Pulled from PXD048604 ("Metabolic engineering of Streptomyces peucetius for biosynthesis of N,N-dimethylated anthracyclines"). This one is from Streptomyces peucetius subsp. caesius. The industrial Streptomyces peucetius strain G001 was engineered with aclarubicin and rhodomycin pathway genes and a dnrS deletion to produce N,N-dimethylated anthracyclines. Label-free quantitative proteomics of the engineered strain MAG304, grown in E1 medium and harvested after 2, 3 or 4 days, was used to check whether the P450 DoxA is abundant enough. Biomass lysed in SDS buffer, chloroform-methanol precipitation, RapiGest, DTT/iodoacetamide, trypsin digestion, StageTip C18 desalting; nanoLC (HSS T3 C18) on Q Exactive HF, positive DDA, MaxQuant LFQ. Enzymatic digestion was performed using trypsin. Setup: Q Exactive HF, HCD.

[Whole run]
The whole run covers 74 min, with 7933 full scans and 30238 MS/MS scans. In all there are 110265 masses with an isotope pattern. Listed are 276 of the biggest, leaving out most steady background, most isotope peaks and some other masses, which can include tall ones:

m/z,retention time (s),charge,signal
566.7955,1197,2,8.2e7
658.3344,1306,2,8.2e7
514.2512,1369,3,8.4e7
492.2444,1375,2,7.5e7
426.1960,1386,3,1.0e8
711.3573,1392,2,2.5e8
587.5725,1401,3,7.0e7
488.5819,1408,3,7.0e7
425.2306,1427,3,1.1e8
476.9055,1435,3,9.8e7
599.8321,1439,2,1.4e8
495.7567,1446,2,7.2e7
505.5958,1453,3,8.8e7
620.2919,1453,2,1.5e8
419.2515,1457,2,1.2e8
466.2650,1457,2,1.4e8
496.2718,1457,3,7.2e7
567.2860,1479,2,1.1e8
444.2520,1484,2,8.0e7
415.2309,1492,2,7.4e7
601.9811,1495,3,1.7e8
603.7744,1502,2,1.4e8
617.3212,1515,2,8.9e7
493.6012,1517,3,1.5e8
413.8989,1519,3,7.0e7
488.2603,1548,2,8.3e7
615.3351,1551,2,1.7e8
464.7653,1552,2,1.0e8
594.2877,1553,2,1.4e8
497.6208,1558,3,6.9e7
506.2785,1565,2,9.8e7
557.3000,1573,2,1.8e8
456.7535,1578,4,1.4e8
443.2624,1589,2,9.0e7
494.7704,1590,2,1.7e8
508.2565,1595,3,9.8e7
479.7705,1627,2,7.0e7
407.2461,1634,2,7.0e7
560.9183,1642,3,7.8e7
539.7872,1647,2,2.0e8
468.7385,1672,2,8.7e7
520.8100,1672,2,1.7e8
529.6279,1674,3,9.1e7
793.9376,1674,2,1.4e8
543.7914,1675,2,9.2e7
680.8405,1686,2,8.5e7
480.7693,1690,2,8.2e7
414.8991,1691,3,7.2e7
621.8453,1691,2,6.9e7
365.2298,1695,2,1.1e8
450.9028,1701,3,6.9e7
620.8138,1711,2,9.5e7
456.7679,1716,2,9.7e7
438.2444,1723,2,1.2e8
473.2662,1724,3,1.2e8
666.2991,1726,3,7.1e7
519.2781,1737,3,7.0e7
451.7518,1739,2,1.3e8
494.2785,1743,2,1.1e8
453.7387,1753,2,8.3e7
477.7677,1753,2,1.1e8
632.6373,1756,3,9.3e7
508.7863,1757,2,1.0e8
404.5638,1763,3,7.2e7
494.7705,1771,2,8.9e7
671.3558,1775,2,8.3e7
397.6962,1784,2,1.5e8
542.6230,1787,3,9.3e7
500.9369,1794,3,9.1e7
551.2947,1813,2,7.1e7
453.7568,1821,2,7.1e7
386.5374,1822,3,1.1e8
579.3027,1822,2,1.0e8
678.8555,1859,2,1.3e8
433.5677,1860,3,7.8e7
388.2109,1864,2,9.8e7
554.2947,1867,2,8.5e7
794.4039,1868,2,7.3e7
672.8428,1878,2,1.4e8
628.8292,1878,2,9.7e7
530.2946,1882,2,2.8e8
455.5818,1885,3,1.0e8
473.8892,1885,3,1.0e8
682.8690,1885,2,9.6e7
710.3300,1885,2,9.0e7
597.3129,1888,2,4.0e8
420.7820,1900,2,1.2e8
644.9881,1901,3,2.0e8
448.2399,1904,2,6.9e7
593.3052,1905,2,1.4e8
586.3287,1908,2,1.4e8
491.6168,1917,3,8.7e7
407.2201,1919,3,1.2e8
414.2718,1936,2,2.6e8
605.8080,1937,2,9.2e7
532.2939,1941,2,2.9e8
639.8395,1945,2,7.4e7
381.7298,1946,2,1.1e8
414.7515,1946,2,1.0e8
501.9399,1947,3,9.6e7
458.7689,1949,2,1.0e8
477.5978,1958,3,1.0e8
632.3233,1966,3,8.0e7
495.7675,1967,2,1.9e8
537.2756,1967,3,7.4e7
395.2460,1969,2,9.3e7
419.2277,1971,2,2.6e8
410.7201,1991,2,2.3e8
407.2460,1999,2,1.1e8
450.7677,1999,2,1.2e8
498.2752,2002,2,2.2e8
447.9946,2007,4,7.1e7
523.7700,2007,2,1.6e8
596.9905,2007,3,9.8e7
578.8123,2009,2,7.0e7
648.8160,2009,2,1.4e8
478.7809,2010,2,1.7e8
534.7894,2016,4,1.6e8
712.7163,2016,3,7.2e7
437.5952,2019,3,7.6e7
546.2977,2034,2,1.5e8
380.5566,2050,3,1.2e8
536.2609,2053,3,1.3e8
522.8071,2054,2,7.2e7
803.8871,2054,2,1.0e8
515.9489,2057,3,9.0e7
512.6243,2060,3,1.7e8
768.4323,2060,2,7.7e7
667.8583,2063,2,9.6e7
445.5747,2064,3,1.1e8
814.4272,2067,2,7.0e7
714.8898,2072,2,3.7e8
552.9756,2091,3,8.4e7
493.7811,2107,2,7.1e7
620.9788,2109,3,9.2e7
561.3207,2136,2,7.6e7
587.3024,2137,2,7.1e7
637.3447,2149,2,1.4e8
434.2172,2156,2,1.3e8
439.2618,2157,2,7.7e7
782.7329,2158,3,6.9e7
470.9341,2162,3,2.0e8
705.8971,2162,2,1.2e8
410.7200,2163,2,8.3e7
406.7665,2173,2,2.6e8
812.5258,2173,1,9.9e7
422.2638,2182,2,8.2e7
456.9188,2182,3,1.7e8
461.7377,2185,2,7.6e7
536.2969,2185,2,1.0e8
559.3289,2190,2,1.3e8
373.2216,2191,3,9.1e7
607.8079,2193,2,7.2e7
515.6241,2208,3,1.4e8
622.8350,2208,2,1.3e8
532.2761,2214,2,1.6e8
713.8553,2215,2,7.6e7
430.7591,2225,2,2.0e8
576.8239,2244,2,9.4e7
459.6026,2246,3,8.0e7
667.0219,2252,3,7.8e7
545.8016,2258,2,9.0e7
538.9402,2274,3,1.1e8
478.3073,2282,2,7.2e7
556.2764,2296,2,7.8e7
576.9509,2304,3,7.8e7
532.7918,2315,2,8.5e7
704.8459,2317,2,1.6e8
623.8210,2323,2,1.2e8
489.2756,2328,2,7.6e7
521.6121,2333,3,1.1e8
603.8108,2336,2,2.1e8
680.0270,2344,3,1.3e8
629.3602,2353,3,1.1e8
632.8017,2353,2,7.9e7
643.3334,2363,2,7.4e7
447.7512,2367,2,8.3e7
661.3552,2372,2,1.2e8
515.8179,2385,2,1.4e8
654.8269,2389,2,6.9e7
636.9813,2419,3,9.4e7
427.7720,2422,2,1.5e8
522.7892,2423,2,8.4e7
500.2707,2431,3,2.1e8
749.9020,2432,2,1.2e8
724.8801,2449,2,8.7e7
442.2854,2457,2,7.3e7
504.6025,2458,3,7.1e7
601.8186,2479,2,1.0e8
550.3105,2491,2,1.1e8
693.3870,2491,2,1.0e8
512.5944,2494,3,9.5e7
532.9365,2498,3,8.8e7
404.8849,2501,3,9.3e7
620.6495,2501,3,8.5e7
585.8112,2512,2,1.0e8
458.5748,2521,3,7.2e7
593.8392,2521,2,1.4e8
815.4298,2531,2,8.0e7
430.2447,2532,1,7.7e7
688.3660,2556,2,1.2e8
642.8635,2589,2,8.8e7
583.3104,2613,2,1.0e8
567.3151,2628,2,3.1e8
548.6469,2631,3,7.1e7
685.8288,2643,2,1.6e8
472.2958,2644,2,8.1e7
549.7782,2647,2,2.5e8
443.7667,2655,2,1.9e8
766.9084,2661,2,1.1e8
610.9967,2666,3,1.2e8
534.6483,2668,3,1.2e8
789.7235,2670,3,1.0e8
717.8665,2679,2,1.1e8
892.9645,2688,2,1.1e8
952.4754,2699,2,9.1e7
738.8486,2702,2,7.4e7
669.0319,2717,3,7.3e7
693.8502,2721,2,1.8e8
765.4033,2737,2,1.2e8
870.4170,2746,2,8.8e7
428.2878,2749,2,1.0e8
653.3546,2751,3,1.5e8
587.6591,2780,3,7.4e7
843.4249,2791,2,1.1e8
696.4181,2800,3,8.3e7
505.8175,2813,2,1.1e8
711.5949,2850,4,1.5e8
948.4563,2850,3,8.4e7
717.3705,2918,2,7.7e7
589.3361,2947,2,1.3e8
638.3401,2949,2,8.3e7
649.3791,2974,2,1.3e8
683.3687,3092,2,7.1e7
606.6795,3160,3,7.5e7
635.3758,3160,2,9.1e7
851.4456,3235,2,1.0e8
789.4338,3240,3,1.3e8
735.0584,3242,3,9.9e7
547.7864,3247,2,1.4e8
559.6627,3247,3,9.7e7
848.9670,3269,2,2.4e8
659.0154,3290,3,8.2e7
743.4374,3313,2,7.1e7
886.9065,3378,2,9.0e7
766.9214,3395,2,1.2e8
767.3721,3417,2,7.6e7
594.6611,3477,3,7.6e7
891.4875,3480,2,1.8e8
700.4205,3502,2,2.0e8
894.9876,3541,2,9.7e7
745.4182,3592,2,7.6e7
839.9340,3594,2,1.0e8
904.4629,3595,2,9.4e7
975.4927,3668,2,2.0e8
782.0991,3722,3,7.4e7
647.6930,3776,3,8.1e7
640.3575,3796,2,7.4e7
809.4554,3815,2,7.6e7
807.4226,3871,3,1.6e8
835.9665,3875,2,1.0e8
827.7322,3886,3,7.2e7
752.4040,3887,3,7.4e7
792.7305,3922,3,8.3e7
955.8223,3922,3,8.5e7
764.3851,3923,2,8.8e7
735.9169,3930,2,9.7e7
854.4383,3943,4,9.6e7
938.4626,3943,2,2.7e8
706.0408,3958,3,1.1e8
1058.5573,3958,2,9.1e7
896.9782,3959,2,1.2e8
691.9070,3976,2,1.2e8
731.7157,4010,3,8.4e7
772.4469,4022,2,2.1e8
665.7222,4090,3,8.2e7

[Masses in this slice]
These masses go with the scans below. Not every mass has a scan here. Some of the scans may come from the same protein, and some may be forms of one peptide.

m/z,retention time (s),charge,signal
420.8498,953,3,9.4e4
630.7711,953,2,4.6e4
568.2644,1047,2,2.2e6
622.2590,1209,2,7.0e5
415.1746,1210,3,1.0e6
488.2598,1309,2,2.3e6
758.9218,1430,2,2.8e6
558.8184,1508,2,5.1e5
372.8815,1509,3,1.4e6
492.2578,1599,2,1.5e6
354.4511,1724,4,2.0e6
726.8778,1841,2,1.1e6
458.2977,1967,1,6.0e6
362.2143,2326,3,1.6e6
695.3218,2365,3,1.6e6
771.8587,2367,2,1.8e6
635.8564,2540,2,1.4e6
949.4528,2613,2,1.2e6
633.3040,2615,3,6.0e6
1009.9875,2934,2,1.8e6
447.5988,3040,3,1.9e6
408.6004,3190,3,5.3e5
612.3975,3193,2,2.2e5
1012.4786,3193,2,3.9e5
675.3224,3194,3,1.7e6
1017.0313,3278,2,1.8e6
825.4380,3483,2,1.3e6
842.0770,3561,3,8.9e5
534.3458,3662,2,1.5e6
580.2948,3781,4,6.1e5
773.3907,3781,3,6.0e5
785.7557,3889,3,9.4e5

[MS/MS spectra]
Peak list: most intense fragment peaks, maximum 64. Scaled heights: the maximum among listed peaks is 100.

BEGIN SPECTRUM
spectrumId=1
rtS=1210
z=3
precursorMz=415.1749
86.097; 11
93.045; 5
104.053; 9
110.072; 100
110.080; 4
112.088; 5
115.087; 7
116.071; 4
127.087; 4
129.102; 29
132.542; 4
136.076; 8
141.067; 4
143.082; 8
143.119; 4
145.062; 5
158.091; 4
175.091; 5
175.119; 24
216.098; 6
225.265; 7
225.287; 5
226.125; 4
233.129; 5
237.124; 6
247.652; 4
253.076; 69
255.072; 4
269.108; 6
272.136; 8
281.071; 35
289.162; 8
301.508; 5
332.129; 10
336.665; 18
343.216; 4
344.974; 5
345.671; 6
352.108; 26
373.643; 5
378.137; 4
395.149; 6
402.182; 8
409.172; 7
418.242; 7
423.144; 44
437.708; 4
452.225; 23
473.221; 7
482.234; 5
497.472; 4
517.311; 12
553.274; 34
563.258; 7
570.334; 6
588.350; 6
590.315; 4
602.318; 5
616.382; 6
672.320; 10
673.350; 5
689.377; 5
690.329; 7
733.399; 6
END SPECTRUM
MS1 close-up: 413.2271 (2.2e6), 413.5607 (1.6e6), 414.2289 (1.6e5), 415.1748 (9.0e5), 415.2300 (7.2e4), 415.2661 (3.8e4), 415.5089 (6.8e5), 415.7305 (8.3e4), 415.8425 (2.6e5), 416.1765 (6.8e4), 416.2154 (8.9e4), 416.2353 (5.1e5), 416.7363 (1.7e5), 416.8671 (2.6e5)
Fragment ions:
175.119 y1
289.162 y2
452.225 y3
553.274 y4
690.329 y5
345.671 y5^2
281.071 b2
352.108 b3
423.144 b4
158.091 y1-NH3
272.136 y2-NH3
672.320 y5-H2O
336.665 y5-H2O^2
402.182 y6-H2O^2
437.708 y7-H2O^2
473.221 y8-H2O^2
253.076 a2
395.149 a4
409.172 precursor-H2O^3
115.087 AA-CO internal
143.082 AA internal
269.108 MH internal
104.053 imm(M)
110.072 imm(H)
112.088 imm(R-NH3)
136.076 imm(Y)
Best hit: C[Pyro-carbamidomethyl]HAAMHTYNR (0.75); another sequence or form (0.25)

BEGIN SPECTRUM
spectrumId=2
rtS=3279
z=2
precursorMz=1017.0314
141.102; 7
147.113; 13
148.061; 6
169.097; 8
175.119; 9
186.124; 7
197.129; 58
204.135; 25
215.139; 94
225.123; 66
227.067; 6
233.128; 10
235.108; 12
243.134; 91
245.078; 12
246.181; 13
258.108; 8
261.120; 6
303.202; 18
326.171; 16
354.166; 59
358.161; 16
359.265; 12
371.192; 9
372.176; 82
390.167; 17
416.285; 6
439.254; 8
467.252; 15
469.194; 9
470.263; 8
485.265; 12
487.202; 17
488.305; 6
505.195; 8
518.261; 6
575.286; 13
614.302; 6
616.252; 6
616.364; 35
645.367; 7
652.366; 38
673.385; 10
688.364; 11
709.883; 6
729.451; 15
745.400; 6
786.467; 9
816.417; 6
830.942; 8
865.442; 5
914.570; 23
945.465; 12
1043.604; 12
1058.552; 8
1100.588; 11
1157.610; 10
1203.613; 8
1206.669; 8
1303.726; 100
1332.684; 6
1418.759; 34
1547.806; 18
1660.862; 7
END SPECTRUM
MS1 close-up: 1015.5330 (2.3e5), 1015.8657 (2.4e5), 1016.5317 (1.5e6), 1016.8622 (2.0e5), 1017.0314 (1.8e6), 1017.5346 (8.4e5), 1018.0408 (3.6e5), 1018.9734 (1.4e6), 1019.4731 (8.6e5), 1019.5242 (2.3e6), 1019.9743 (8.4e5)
Fragment ions: no assignments
Best hit: no confident match

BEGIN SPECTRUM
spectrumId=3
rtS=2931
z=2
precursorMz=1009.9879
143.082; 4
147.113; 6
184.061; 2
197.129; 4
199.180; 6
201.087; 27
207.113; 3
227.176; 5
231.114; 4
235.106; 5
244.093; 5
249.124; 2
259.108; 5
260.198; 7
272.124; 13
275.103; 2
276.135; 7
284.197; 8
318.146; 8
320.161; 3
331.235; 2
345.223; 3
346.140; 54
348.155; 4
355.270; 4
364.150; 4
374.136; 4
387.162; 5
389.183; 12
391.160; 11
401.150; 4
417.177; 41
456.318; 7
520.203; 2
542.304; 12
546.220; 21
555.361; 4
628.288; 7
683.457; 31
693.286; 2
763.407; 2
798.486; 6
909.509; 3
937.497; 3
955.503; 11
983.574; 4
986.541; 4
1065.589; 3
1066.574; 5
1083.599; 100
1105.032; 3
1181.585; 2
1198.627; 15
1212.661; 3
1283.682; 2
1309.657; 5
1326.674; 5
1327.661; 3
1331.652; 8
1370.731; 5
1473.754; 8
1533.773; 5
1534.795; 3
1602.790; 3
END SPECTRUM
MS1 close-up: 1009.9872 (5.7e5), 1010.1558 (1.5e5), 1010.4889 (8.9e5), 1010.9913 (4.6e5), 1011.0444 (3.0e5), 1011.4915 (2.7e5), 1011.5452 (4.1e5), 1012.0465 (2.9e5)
Fragment ions:
147.113 y1
260.198 y2
456.318 y4
683.457 y6
798.486 y7
986.541 y9
1083.599 y10
542.304 y10^2
1198.627 y11
1326.674 y12
1473.754 y13
1602.790 y14
275.103 b2
346.140 b3
417.177 b4
546.220 b5
693.286 b6
1065.589 y10-H2O
1066.574 y10-NH3
1309.657 y12-NH3
318.146 a3
389.183 a4
143.082 AA internal
197.129 PV internal
201.087 AE internal
207.113 YA-CO internal
235.106 YA internal
244.093 QD internal
272.124 AAE internal
276.135 FQ internal
348.155 AEF internal
391.160 FQD internal
401.150 DPGM internal
520.203 EFQD internal
628.288 PGMDAR internal
Best hit: [Gln->pyro-Glu]-QYAAEFQDPGMDARPVLK (0.99)

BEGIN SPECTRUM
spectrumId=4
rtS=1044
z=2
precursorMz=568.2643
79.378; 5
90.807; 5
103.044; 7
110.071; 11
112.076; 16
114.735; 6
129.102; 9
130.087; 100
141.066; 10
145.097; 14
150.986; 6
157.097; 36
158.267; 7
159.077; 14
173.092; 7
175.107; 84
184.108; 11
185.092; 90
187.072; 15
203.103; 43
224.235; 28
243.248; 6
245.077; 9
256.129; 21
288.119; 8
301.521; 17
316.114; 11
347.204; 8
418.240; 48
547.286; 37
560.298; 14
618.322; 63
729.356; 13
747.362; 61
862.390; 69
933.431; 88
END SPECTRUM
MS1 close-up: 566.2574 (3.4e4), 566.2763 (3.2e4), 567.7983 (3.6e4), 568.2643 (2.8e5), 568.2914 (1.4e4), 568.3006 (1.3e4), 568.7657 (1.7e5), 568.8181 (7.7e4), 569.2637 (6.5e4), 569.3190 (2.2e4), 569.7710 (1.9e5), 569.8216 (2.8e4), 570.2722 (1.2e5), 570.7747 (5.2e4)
Fragment ions:
347.204 y3
418.240 y4
547.286 y5
618.322 y6
747.362 y7
862.390 y8
933.431 y9
203.103 b2
729.356 y7-H2O
185.092 b2-H2O
256.129 b3-H2O
175.107 a2
145.097 TA-CO internal
159.077 AD-CO internal
173.092 TA internal
187.072 AD internal
245.077 DE internal
288.119 TAD internal
316.114 ADE internal
Best hit: TTADEAEATAR (0.99)

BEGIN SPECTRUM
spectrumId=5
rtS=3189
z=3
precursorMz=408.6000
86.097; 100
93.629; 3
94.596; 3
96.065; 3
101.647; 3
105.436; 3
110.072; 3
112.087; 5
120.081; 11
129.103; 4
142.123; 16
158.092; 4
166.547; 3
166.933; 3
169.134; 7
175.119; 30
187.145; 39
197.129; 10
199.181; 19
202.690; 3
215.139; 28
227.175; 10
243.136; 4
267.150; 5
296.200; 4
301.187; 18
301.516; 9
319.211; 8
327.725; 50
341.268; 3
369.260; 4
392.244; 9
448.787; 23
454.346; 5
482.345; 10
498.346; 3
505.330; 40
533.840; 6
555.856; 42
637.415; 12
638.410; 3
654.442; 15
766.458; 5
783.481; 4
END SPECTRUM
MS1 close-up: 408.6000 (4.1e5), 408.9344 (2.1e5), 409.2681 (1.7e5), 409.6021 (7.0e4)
Fragment ions:
175.119 y1
654.442 y5
327.725 y5^2
783.481 y6
392.244 y6^2
448.787 y7^2
505.330 y8^2
555.856 y9^2
215.139 b2
158.092 y1-NH3
637.415 y5-NH3
319.211 y5-NH3^2
766.458 y6-NH3
197.129 b2-H2O
187.145 a2
199.181 LL-CO internal
227.175 LL internal
243.136 LE internal
86.097 imm(L/I)
112.087 imm(R-NH3)
Best hit: ITLLEPLLRR (0.99)

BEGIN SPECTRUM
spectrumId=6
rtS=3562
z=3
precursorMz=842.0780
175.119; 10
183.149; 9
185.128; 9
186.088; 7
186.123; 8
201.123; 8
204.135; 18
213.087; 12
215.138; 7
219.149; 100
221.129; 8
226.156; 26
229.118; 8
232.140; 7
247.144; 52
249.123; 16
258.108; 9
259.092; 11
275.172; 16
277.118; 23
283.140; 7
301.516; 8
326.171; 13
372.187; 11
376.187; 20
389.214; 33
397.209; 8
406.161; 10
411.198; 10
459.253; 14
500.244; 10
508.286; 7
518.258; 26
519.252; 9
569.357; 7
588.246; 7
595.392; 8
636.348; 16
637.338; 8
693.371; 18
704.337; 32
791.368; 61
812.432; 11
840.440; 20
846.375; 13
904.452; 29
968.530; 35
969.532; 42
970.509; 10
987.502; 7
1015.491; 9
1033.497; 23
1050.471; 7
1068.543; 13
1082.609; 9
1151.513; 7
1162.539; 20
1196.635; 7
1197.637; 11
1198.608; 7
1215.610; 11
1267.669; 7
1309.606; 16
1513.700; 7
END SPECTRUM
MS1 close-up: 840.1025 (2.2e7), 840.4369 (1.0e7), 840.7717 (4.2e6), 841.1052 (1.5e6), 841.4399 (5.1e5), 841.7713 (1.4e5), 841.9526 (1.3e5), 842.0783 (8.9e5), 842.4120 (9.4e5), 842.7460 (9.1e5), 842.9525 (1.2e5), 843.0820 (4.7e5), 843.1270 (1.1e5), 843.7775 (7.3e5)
Fragment ions:
204.135 y2
275.172 y3
389.214 y4
518.258 y5
704.337 y6
791.368 y7
904.452 y8
1033.497 y9
1162.539 y10
1309.606 y11
1513.700 y13
247.144 b2
376.187 b3
812.432 b7
1068.543 b10
1215.610 b11
186.123 y2-H2O
372.187 y4-NH3
500.244 y5-H2O
1015.491 y9-H2O
219.149 a2
186.088 NA internal
201.123 LS internal
226.156 PK internal
229.118 VE internal
249.123 FE-CO internal
259.092 EE internal
277.118 FE internal
283.140 PNA internal
326.171 VEP internal
406.161 FEE internal
411.198 PNAQ internal
508.286 PKPNA internal
636.348 PKPNAQ internal
Best hit: FVEPKPNAQGFFEELSWENAGK (0.99)

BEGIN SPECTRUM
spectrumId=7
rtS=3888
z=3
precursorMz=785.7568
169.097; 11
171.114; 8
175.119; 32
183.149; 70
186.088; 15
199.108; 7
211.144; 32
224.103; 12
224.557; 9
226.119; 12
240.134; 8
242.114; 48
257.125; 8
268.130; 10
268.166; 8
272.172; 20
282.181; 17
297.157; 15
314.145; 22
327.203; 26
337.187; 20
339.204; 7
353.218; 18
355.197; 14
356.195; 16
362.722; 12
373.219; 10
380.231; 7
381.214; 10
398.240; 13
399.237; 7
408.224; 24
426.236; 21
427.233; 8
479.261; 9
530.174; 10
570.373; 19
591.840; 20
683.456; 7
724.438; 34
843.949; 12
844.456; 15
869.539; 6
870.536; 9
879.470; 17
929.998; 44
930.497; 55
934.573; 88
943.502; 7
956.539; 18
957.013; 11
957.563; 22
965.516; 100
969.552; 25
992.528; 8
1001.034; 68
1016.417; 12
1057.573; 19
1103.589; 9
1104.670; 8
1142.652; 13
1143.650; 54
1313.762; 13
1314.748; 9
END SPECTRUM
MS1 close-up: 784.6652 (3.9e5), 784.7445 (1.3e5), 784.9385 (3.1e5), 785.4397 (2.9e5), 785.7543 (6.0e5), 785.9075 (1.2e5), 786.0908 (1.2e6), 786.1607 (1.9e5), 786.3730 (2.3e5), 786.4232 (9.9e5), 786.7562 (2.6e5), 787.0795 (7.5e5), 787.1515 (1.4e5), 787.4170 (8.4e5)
Fragment ions:
175.119 y1
373.219 y3
969.552 y8
591.840 y10^2
843.949 y14^2
879.470 y15^2
929.998 y16^2
965.516 y17^2
1001.034 y18^2
1057.573 y19^2
242.114 b3
355.197 b4
426.236 b5
356.195 y3-NH3
957.013 y17-NH3^2
992.528 y18-NH3^2
224.103 b3-H2O
337.187 b4-H2O
408.224 b5-H2O
479.261 b6-H2O
327.203 a4
398.240 a5
171.114 TP-CO internal
183.149 PL-CO internal
199.108 TP internal
211.144 PL internal
268.166 GPL internal
282.181 PLA internal
339.204 GPLA internal
353.218 PLAA internal
399.237 WVL internal
844.456 y14^2 isotope
930.497 y16^2 isotope
Best hit: SGPLAATADLFEGRPWVLTPTR (0.90)

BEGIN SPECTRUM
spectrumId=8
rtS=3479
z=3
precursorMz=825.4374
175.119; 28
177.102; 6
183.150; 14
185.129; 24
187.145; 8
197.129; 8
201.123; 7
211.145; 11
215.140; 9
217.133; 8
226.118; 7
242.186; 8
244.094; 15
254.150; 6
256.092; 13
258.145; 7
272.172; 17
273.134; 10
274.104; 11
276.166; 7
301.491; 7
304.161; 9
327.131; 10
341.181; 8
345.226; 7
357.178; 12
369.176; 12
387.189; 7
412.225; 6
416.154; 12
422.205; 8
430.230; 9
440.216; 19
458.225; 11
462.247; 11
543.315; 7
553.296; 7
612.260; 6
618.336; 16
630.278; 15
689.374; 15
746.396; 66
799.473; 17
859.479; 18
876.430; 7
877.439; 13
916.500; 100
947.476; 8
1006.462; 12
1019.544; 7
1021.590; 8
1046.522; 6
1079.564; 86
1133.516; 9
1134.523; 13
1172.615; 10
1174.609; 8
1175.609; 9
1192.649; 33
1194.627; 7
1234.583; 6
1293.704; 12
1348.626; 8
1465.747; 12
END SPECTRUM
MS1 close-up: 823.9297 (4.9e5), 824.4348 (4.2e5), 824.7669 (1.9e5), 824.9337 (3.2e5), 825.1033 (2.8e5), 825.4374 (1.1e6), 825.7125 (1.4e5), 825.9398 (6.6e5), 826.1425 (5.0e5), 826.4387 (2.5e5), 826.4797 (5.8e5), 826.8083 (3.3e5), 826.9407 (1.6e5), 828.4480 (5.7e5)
Fragment ions: no assignments
Best hit: no confident match

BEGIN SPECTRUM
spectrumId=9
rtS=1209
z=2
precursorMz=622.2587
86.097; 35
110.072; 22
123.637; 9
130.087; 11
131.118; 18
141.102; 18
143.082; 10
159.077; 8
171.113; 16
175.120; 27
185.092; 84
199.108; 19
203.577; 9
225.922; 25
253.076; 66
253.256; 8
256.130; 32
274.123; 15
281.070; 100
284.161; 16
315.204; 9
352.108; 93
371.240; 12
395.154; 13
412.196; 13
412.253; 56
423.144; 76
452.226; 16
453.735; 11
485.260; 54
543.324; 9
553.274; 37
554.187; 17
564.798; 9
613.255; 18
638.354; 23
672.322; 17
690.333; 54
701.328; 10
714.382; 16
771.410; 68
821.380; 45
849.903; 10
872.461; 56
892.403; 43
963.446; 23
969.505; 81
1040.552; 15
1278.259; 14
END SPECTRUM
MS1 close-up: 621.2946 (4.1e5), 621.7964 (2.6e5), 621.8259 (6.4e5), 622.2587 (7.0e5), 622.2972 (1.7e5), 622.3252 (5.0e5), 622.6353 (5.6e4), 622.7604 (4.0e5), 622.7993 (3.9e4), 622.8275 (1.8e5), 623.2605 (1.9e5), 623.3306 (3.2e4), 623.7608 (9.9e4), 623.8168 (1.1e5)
Fragment ions:
175.120 y1
452.226 y3
553.274 y4
690.333 y5
821.380 y6
892.403 y7
963.446 y8
281.070 b2
352.108 b3
423.144 b4
554.187 b5
672.322 y5-H2O
253.076 a2
613.255 precursor-H2O^2
143.082 AA internal
274.123 AAM internal
110.072 imm(H)
Best hit: C[Pyro-carbamidomethyl]HAAMHTYNR (0.75); another sequence or form (0.25)

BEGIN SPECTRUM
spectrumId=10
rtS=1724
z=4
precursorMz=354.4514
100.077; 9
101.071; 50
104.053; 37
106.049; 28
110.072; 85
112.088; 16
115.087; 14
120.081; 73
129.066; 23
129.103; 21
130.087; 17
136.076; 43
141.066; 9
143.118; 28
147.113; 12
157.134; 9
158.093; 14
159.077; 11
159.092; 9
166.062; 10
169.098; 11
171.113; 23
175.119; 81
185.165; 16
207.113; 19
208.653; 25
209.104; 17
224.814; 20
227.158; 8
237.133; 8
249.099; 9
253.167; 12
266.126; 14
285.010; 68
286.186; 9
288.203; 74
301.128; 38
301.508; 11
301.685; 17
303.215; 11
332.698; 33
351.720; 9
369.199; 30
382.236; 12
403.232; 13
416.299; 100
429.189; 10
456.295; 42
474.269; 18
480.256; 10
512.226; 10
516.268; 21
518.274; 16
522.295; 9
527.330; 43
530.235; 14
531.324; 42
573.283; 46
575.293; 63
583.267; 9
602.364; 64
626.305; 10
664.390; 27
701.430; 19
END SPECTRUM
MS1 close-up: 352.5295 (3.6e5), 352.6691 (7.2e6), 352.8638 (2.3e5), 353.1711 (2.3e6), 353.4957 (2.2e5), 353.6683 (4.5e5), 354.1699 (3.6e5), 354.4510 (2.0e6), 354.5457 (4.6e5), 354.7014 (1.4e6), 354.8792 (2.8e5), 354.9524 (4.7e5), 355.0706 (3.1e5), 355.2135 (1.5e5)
Fragment ions: no assignments
Best hit: no peptide assigned

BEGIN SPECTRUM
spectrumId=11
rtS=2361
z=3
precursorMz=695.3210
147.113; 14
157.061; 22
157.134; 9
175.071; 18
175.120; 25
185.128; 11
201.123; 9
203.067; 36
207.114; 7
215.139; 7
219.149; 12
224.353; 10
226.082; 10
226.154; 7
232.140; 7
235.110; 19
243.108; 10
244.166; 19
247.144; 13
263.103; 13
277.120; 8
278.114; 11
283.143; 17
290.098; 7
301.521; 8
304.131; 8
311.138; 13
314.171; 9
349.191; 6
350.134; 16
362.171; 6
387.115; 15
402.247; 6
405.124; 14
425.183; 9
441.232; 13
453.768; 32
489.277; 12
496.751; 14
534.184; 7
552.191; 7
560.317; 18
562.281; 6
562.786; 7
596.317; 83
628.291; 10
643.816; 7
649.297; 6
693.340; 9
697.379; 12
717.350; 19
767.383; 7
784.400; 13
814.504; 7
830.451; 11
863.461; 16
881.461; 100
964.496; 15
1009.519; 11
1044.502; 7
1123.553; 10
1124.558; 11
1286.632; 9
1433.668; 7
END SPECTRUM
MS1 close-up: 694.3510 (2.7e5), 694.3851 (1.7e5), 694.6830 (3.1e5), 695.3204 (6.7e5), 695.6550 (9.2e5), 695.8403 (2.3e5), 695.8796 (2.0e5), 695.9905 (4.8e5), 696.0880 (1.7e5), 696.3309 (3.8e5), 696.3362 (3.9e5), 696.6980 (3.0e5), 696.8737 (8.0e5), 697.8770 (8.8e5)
Fragment ions:
175.120 y1
402.247 y4
489.277 y5
560.317 y6
697.379 y7
349.191 y7^2
784.400 y8
881.461 y9
441.232 y9^2
1009.519 y10
1123.553 y11
562.281 y11^2
1286.632 y12
643.816 y12^2
1433.668 y13
717.350 y13^2
203.067 b2
290.098 b3
405.124 b4
552.191 b5
767.383 y8-NH3
863.461 y9-H2O
496.751 y10-NH3^2
387.115 b4-H2O
534.184 b5-H2O
175.071 a2
219.149 FV-CO internal
235.110 DF-CO internal
243.108 NQ internal
247.144 FV internal
263.103 DF internal
278.114 YN internal
283.143 FY-CO internal
311.138 FY internal
350.134 SDF internal
362.171 DFV internal
425.183 FYN internal
562.786 y11^2 isotope
1124.558 y11 isotope
Best hit: SDSDFVFYNQPSHASGAVR (0.99)

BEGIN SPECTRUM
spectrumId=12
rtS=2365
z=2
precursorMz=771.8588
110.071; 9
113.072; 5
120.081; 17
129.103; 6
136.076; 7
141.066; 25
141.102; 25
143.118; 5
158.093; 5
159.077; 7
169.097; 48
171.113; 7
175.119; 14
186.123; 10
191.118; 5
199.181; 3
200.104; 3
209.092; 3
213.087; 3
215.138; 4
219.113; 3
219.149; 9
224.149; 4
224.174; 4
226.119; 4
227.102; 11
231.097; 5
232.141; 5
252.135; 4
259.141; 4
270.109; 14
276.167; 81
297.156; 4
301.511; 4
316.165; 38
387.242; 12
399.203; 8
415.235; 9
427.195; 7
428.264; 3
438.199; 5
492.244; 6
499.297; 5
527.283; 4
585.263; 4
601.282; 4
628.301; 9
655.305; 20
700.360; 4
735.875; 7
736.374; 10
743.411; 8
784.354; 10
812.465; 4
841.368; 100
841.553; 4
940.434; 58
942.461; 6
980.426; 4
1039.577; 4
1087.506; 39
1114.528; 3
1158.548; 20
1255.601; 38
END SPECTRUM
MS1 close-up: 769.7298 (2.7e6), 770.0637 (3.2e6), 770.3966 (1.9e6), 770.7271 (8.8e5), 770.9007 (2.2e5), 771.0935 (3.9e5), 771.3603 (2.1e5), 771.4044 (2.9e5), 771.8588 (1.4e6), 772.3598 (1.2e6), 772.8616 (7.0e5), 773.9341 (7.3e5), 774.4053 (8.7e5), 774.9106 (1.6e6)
Fragment ions:
175.119 y1
276.167 y2
492.244 y4
655.305 y5
784.354 y6
841.368 y7
940.434 y8
1087.506 y9
1158.548 y10
1255.601 y11
628.301 y11^2
159.077 b2
158.093 y1-NH3
259.141 y2-NH3
141.066 b2-H2O
270.109 b3-H2O
438.199 b5-H2O
585.263 b6-H2O
141.102 PA-CO internal
169.097 PA internal
191.118 AF-CO internal
209.092 EP-H2O internal
213.087 TE-H2O internal
219.113 AF internal
227.102 EP internal
231.097 TE internal
316.165 PAF internal
415.235 PAFV internal
120.081 imm(F)
136.076 imm(Y)
Best hit: GTEPAFVGEYTDTR (0.99)

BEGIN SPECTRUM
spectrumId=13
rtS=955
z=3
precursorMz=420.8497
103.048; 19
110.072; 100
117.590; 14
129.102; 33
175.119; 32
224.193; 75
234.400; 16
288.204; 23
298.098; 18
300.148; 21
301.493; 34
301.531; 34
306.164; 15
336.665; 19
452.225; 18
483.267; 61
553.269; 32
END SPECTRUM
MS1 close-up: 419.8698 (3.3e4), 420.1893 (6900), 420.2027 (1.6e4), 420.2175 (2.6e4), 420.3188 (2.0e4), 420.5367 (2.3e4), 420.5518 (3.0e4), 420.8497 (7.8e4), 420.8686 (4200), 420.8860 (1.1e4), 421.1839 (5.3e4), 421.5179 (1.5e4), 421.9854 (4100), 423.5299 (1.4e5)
Fragment ions:
175.119 y1
452.225 y3
553.269 y4
298.098 b2
336.665 y5-H2O^2
110.072 imm(H)
Best hit: C[Carbamidomethyl]HAAMHTYNR (0.90)

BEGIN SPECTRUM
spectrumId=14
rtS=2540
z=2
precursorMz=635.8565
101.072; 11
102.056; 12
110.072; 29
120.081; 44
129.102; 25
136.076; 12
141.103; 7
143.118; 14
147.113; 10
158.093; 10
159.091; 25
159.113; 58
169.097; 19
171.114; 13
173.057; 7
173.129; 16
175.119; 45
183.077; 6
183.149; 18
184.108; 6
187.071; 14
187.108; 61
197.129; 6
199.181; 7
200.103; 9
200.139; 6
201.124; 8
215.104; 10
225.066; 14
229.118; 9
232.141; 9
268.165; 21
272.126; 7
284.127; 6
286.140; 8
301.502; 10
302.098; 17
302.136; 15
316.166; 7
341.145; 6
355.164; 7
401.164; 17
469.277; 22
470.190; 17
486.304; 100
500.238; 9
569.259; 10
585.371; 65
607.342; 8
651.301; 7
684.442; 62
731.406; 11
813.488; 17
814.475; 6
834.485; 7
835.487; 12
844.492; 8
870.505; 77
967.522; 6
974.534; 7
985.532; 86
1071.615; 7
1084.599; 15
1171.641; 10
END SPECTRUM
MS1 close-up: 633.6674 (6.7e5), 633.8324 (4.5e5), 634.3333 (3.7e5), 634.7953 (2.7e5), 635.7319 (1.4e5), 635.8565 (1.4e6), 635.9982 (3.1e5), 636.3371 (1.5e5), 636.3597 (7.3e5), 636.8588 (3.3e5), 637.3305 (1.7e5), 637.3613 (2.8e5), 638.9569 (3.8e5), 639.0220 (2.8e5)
Fragment ions:
175.119 y1
486.304 y4
585.371 y5
684.442 y6
813.488 y7
870.505 y8
985.532 y9
1084.599 y10
1171.641 y11
187.108 b2
158.093 y1-NH3
469.277 y4-NH3
967.522 y9-H2O
169.097 b2-H2O
268.165 b3-H2O
569.259 b6-H2O
159.113 a2
173.057 DG internal
187.071 GE internal
197.129 VP internal
201.124 EV-CO internal
215.104 VD internal
229.118 EV internal
272.126 VDG internal
284.127 SVD-H2O internal
286.140 GEV internal
302.098 DGE internal
302.136 SVD internal
401.164 VDGE internal
102.056 imm(E)
Best hit: VSVDGEVVPLTR (0.99)

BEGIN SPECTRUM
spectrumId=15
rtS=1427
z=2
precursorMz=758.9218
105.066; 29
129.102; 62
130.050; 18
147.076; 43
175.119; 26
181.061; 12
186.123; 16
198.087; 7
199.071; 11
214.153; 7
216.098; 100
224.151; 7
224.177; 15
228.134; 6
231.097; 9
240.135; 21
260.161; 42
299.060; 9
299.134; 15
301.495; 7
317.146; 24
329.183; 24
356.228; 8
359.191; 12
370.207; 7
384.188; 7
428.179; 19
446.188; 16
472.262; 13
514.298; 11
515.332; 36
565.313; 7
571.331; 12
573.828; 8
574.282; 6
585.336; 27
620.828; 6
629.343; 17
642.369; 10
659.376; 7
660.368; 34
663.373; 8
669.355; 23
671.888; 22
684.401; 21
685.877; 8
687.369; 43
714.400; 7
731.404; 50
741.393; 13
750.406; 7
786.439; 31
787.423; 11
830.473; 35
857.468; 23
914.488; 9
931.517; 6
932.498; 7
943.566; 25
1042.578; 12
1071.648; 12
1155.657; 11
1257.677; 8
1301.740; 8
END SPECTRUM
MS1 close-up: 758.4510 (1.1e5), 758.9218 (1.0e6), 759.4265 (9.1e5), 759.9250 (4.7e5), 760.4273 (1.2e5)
Fragment ions: no assignments
Best hit: none found

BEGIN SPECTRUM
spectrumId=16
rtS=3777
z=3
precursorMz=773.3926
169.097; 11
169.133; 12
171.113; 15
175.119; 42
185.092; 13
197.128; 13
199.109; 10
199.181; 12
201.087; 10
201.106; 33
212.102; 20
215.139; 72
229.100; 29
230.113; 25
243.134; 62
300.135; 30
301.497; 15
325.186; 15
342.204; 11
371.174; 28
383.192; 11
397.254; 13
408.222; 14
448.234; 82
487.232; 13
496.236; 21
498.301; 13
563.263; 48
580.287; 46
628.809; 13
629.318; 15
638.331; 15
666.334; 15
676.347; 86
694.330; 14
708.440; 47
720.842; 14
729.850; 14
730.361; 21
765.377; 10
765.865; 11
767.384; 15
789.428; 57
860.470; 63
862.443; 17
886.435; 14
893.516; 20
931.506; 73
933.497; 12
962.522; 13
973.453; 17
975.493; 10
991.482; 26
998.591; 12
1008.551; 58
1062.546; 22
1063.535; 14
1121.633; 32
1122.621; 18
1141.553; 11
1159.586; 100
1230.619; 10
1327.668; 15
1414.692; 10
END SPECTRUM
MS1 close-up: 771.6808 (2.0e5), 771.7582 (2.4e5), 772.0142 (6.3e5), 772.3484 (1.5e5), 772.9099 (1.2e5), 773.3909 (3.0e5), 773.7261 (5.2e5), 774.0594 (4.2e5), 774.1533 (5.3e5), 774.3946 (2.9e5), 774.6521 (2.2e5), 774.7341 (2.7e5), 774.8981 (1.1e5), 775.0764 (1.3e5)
Fragment ions:
175.119 y1
448.234 y4
563.263 y5
676.347 y6
789.428 y7
860.470 y8
931.506 y9
1062.546 y10
1230.619 y12
1327.668 y13
230.113 b3
666.334 b6
767.384 b7
991.482 b9
496.236 b9^2
1159.586 b11
580.287 b11^2
628.809 b12^2
694.330 b13^2
729.850 b14^2
765.377 b15^2
212.102 b3-H2O
325.186 b4-H2O
886.435 b8-H2O
973.453 b9-H2O
487.232 b9-H2O^2
1141.553 b11-H2O
720.842 b14-H2O^2
1063.535 b21-H2O^2
169.097 PA internal
185.092 SP internal
197.128 TL-H2O internal
201.106 PM-CO internal
215.139 TL internal
229.100 PM internal
342.204 ILD internal
371.174 APMA internal
Best hit: GATLWHTHSPAPMAAILDAMAR (0.99)

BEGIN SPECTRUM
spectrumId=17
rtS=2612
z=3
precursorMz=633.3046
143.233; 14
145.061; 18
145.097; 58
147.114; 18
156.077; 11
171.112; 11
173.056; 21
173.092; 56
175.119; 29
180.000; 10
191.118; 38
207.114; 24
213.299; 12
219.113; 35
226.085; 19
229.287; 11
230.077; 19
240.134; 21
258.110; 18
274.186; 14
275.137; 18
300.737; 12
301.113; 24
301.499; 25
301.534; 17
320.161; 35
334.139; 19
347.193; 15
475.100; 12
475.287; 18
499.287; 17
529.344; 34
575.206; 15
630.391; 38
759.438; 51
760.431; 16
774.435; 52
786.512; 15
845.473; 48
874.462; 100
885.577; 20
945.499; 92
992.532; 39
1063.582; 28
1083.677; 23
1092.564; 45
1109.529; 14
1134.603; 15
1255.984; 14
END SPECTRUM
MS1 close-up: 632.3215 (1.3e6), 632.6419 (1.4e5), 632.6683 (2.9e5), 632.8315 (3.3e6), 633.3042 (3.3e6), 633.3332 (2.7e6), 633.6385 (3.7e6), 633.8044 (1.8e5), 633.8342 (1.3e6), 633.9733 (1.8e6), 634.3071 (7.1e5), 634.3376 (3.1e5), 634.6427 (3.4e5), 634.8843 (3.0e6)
Fragment ions:
147.114 y1
347.193 y3
475.287 y4
774.435 y7
845.473 y8
992.532 y9
1063.582 y10
1134.603 y11
173.056 b2
301.113 b3
145.061 a2
258.110 DAA internal
Best hit: GDQSFNDAAFAGLEKAEK (0.99)

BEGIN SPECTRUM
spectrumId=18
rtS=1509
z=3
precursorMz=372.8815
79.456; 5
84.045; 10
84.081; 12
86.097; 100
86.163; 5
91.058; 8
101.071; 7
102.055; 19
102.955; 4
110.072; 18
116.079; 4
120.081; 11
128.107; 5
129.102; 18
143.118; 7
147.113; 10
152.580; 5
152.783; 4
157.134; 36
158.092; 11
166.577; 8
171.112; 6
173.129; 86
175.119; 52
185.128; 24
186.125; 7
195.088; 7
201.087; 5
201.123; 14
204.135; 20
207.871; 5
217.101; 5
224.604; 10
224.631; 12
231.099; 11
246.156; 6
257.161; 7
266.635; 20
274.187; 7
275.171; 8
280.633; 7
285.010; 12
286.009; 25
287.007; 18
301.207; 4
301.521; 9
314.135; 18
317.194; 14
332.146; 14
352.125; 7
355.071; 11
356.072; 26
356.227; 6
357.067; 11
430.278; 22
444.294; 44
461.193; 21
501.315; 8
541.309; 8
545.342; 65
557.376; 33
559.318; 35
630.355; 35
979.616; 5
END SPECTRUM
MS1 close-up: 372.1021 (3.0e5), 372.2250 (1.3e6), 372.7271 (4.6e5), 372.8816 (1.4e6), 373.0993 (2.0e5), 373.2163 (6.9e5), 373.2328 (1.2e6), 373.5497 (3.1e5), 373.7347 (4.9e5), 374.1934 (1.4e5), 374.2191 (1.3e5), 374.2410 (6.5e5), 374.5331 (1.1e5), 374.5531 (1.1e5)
Fragment ions:
175.119 y1
274.187 y2
444.294 y4
557.376 y5
195.088 b2
332.146 b3
166.577 b3^2
461.193 b4
231.099 b4^2
280.633 b5^2
158.092 y1-NH3
257.161 y2-NH3
356.227 y3-NH3
314.135 b3-H2O
84.045 imm(E-H2O)
86.097 imm(L/I)
102.055 imm(E)
110.072 imm(H)
Best hit: HGHEVLAVVR (0.99)
Another precursor seems to contribute: LAEIAAR, 2+, precursor 372.23. Ions: b2 185.128, y2 246.156, y3 317.194, y4 430.278, y5 559.318, y6 630.355

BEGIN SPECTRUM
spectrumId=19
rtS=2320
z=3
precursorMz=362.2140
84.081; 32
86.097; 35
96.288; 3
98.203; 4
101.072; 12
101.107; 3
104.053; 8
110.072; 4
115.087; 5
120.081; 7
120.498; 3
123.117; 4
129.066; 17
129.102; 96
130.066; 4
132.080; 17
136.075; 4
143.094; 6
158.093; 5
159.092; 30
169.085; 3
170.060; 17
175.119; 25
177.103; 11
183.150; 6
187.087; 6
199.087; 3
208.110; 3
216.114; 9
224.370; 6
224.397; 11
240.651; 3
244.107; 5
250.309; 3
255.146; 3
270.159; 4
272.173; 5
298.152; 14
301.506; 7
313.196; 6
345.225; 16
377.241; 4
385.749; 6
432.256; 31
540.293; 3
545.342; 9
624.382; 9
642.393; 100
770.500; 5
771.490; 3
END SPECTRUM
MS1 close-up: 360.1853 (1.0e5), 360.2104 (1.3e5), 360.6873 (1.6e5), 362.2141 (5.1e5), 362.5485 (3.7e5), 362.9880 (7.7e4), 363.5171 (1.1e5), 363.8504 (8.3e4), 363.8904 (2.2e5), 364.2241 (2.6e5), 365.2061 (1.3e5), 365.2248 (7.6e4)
Fragment ions:
175.119 y1
345.225 y3
432.256 y4
545.342 y5
642.393 y6
385.749 y7^2
129.066 b2
540.293 b5
158.093 y1-NH3
624.382 y6-H2O
101.072 a2
216.114 GW-CO internal
244.107 GW internal
84.081 imm(K-NH3)
86.097 imm(L/I)
101.107 imm(K)
159.092 imm(W)
Best hit: AGWKPLSGLR (0.99)

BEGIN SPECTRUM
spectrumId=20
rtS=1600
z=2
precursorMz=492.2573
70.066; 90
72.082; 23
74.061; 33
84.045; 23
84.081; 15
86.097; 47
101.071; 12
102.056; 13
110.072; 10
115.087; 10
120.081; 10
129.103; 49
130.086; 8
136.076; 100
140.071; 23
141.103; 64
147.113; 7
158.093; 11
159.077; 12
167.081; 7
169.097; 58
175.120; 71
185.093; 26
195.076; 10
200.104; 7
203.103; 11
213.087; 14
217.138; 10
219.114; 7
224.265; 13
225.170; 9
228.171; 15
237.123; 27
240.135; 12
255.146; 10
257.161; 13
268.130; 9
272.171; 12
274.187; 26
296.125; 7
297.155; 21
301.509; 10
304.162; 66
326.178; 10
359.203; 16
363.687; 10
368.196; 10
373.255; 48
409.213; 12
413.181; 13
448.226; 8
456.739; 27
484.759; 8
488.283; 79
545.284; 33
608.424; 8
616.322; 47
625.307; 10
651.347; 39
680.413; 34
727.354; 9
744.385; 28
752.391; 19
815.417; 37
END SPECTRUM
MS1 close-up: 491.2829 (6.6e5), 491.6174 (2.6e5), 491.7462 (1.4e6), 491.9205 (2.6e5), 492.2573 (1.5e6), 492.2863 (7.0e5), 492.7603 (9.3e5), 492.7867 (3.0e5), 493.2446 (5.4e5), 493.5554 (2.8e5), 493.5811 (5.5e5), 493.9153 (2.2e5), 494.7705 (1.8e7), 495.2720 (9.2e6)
Fragment ions:
175.120 y1
272.171 y2
359.203 y3
545.284 y4
616.322 y5
744.385 y6
815.417 y7
456.739 y8^2
169.097 b2
240.135 b3
368.196 b4
625.307 b6
158.093 y1-NH3
255.146 y2-NH3
727.354 y6-NH3
363.687 y6-H2O^2
448.226 y8-NH3^2
141.103 a2
297.155 PAQ internal
70.066 imm(P)
84.045 imm(Q-NH3)
101.071 imm(Q)
Best hit: APAQAWSPR (0.99)

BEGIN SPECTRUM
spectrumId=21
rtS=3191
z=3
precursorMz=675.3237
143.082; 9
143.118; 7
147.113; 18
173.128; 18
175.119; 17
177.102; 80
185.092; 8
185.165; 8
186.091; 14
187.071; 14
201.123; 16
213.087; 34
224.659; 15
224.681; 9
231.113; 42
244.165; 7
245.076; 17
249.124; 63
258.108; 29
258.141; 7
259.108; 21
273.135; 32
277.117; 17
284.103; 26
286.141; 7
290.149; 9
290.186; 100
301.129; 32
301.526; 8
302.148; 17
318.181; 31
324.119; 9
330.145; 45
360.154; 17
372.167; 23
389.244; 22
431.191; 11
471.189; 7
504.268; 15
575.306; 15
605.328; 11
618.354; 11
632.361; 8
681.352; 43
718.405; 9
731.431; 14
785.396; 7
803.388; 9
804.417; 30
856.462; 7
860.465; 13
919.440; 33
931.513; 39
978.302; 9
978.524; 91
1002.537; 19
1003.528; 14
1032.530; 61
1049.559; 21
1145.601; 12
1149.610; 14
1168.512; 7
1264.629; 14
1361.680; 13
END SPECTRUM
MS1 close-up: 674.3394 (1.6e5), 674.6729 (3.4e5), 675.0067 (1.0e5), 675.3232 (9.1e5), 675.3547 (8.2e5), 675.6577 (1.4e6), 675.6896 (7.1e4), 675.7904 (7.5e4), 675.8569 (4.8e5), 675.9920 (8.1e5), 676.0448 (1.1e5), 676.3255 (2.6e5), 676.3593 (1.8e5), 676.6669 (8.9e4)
Fragment ions:
147.113 y1
389.244 y3
504.268 y4
632.361 y5
731.431 y6
860.465 y7
931.513 y8
1002.537 y9
1149.610 y10
575.306 y10^2
1264.629 y11
1361.680 y12
681.352 y12^2
803.388 y14^2
277.117 b2
258.141 y2-H2O
259.108 b2-H2O
330.145 b3-H2O
249.124 a2
258.108 AAD internal
290.149 FAA internal
360.154 PDF internal
431.191 PDFA internal
Best hit: EFAADEPDFAAEVKDLEK (0.99)

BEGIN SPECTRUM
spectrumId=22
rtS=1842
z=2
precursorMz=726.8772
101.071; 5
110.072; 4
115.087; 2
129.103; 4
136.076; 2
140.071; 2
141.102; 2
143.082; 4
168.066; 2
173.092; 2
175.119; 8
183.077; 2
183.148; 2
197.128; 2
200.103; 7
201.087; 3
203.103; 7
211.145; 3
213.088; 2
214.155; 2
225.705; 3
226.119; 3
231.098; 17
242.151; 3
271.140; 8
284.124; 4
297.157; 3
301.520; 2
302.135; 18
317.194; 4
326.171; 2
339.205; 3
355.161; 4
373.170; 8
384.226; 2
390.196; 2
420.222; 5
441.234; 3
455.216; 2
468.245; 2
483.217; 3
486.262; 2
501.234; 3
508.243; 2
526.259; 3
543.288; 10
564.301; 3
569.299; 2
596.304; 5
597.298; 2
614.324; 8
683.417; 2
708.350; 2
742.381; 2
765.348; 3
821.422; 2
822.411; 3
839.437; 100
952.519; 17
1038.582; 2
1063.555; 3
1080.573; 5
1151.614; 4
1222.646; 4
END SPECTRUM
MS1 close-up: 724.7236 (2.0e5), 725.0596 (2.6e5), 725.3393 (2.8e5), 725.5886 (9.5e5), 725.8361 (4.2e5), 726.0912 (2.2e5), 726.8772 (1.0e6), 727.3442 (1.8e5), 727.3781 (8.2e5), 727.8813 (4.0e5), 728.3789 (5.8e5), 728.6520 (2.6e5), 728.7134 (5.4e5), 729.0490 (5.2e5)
Fragment ions:
175.119 y1
317.194 y3
543.288 y5
742.381 y7
420.222 y8^2
952.519 y9
1080.573 y10
1151.614 y11
1222.646 y12
231.098 b2
302.135 b3
373.170 b4
501.234 b5
526.259 y5-NH3
468.245 y9-NH3^2
1063.555 y10-NH3
213.088 b2-H2O
284.124 b3-H2O
355.161 b4-H2O
483.217 b5-H2O
596.304 b6-H2O
821.422 b8-H2O
203.103 a2
115.087 AA-CO internal
143.082 AA internal
173.092 EA-CO internal
183.077 EA-H2O internal
183.148 LP-CO internal
200.103 AQ internal
201.087 EA internal
211.145 LP internal
214.155 QL-CO internal
226.119 PQ internal
242.151 QL internal
271.140 AAQ internal
297.157 PQA internal
339.205 QLP internal
384.226 AAQL internal
101.071 imm(Q)
Best hit: TEAAQLPQAPEAAR (0.99)

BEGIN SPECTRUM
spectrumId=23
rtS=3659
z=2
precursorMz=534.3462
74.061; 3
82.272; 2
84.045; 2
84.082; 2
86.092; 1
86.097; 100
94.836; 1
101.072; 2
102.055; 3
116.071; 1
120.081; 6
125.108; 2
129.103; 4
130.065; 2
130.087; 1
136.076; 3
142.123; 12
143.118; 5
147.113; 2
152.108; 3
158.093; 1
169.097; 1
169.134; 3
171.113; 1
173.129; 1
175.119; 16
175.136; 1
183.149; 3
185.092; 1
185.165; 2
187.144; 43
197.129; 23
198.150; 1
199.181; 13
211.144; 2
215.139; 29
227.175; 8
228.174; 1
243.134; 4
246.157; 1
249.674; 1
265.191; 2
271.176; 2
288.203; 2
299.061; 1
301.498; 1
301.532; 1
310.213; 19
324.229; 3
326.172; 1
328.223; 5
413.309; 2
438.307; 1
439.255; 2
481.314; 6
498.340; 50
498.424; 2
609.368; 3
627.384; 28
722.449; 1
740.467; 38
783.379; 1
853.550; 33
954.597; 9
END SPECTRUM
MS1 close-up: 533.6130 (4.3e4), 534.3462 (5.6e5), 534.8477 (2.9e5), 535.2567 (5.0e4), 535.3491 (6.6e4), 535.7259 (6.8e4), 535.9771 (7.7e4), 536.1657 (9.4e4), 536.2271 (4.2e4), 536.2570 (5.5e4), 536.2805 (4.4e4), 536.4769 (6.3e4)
Relative to scan 5, this peptide measures about 156.10 Da lighter. Shared peaks include scan 5's b2 and y1. Moved by the same mass, divided by the ion's charge: that scan's y5 to 498.340 (y4 here), y5^2 to 249.674 (y4^2 here), y6 to 627.384 (y5 here).
Fragment ions:
175.119 y1
288.203 y2
498.340 y4
249.674 y4^2
627.384 y5
740.467 y6
853.550 y7
954.597 y8
215.139 b2
328.223 b3
158.093 y1-NH3
271.176 y2-NH3
481.314 y4-NH3
609.368 y5-H2O
197.129 b2-H2O
310.213 b3-H2O
187.144 a2
183.149 PL-CO internal
199.181 LL-CO internal
211.144 PL internal
227.175 LL internal
243.134 LE internal
324.229 PLL internal
74.061 imm(T)
84.045 imm(E-H2O)
86.097 imm(L/I)
102.055 imm(E)
Best hit: ITLLEPLLR (0.99)

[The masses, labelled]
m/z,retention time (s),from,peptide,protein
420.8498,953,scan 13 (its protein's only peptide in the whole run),C[Carbamidomethyl]HAAMHTYNR,Zf-TFIIB domain-containing protein (A0ABY6I2K1) (rests on one peptide)
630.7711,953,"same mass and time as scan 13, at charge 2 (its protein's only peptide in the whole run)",C[Carbamidomethyl]HAAMHTYNR,Zf-TFIIB domain-containing protein (A0ABY6I2K1) (rests on one peptide)
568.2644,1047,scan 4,TTADEAEATAR,-
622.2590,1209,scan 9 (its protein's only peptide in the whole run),C[Pyro-carbamidomethyl]HAAMHTYNR (uncertain),"Zf-TFIIB domain-containing protein (A0ABY6I2K1), if the peptide is right (rests on one peptide)"
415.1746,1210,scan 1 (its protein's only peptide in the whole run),C[Pyro-carbamidomethyl]HAAMHTYNR (uncertain),"Zf-TFIIB domain-containing protein (A0ABY6I2K1), if the peptide is right (rests on one peptide)"
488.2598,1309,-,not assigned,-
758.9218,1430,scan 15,not assigned,-
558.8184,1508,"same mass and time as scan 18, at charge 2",HGHEVLAVVR,-
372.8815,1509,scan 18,HGHEVLAVVR,-
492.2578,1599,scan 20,APAQAWSPR,-
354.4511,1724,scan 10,not assigned,-
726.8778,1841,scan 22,TEAAQLPQAPEAAR,rsmG
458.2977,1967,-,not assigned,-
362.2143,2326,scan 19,AGWKPLSGLR,-
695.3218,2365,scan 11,SDSDFVFYNQPSHASGAVR,-
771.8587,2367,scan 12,GTEPAFVGEYTDTR,-
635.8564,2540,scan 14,VSVDGEVVPLTR,-
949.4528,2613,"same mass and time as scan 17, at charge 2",GDQSFNDAAFAGLEKAEK,-
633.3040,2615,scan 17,GDQSFNDAAFAGLEKAEK,-
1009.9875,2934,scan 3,[Gln->pyro-Glu]-QYAAEFQDPGMDARPVLK,-
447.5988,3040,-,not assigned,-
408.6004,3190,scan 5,ITLLEPLLRR,rsmG
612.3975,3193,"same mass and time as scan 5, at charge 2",ITLLEPLLRR,rsmG
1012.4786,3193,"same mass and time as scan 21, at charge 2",EFAADEPDFAAEVKDLEK,-
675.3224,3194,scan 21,EFAADEPDFAAEVKDLEK,-
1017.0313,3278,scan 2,not assigned,-
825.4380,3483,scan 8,not assigned,-
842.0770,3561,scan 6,FVEPKPNAQGFFEELSWENAGK,-
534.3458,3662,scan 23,ITLLEPLLR,rsmG
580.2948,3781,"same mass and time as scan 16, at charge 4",GATLWHTHSPAPMAAILDAMAR,-
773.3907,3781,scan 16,GATLWHTHSPAPMAAILDAMAR,-
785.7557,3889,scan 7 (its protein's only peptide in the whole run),SGPLAATADLFEGRPWVLTPTR,Prephenate dehydrogenase (A0ABY6I2Z3) (rests on one peptide)

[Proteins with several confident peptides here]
- Scans 5, 22 and 23: 3 peptides of Ribosomal RNA small subunit methyltransferase G (rsmG, A0ABY6I8E9). These scans cover residues 2-15 and 94-103 of its 238 residues.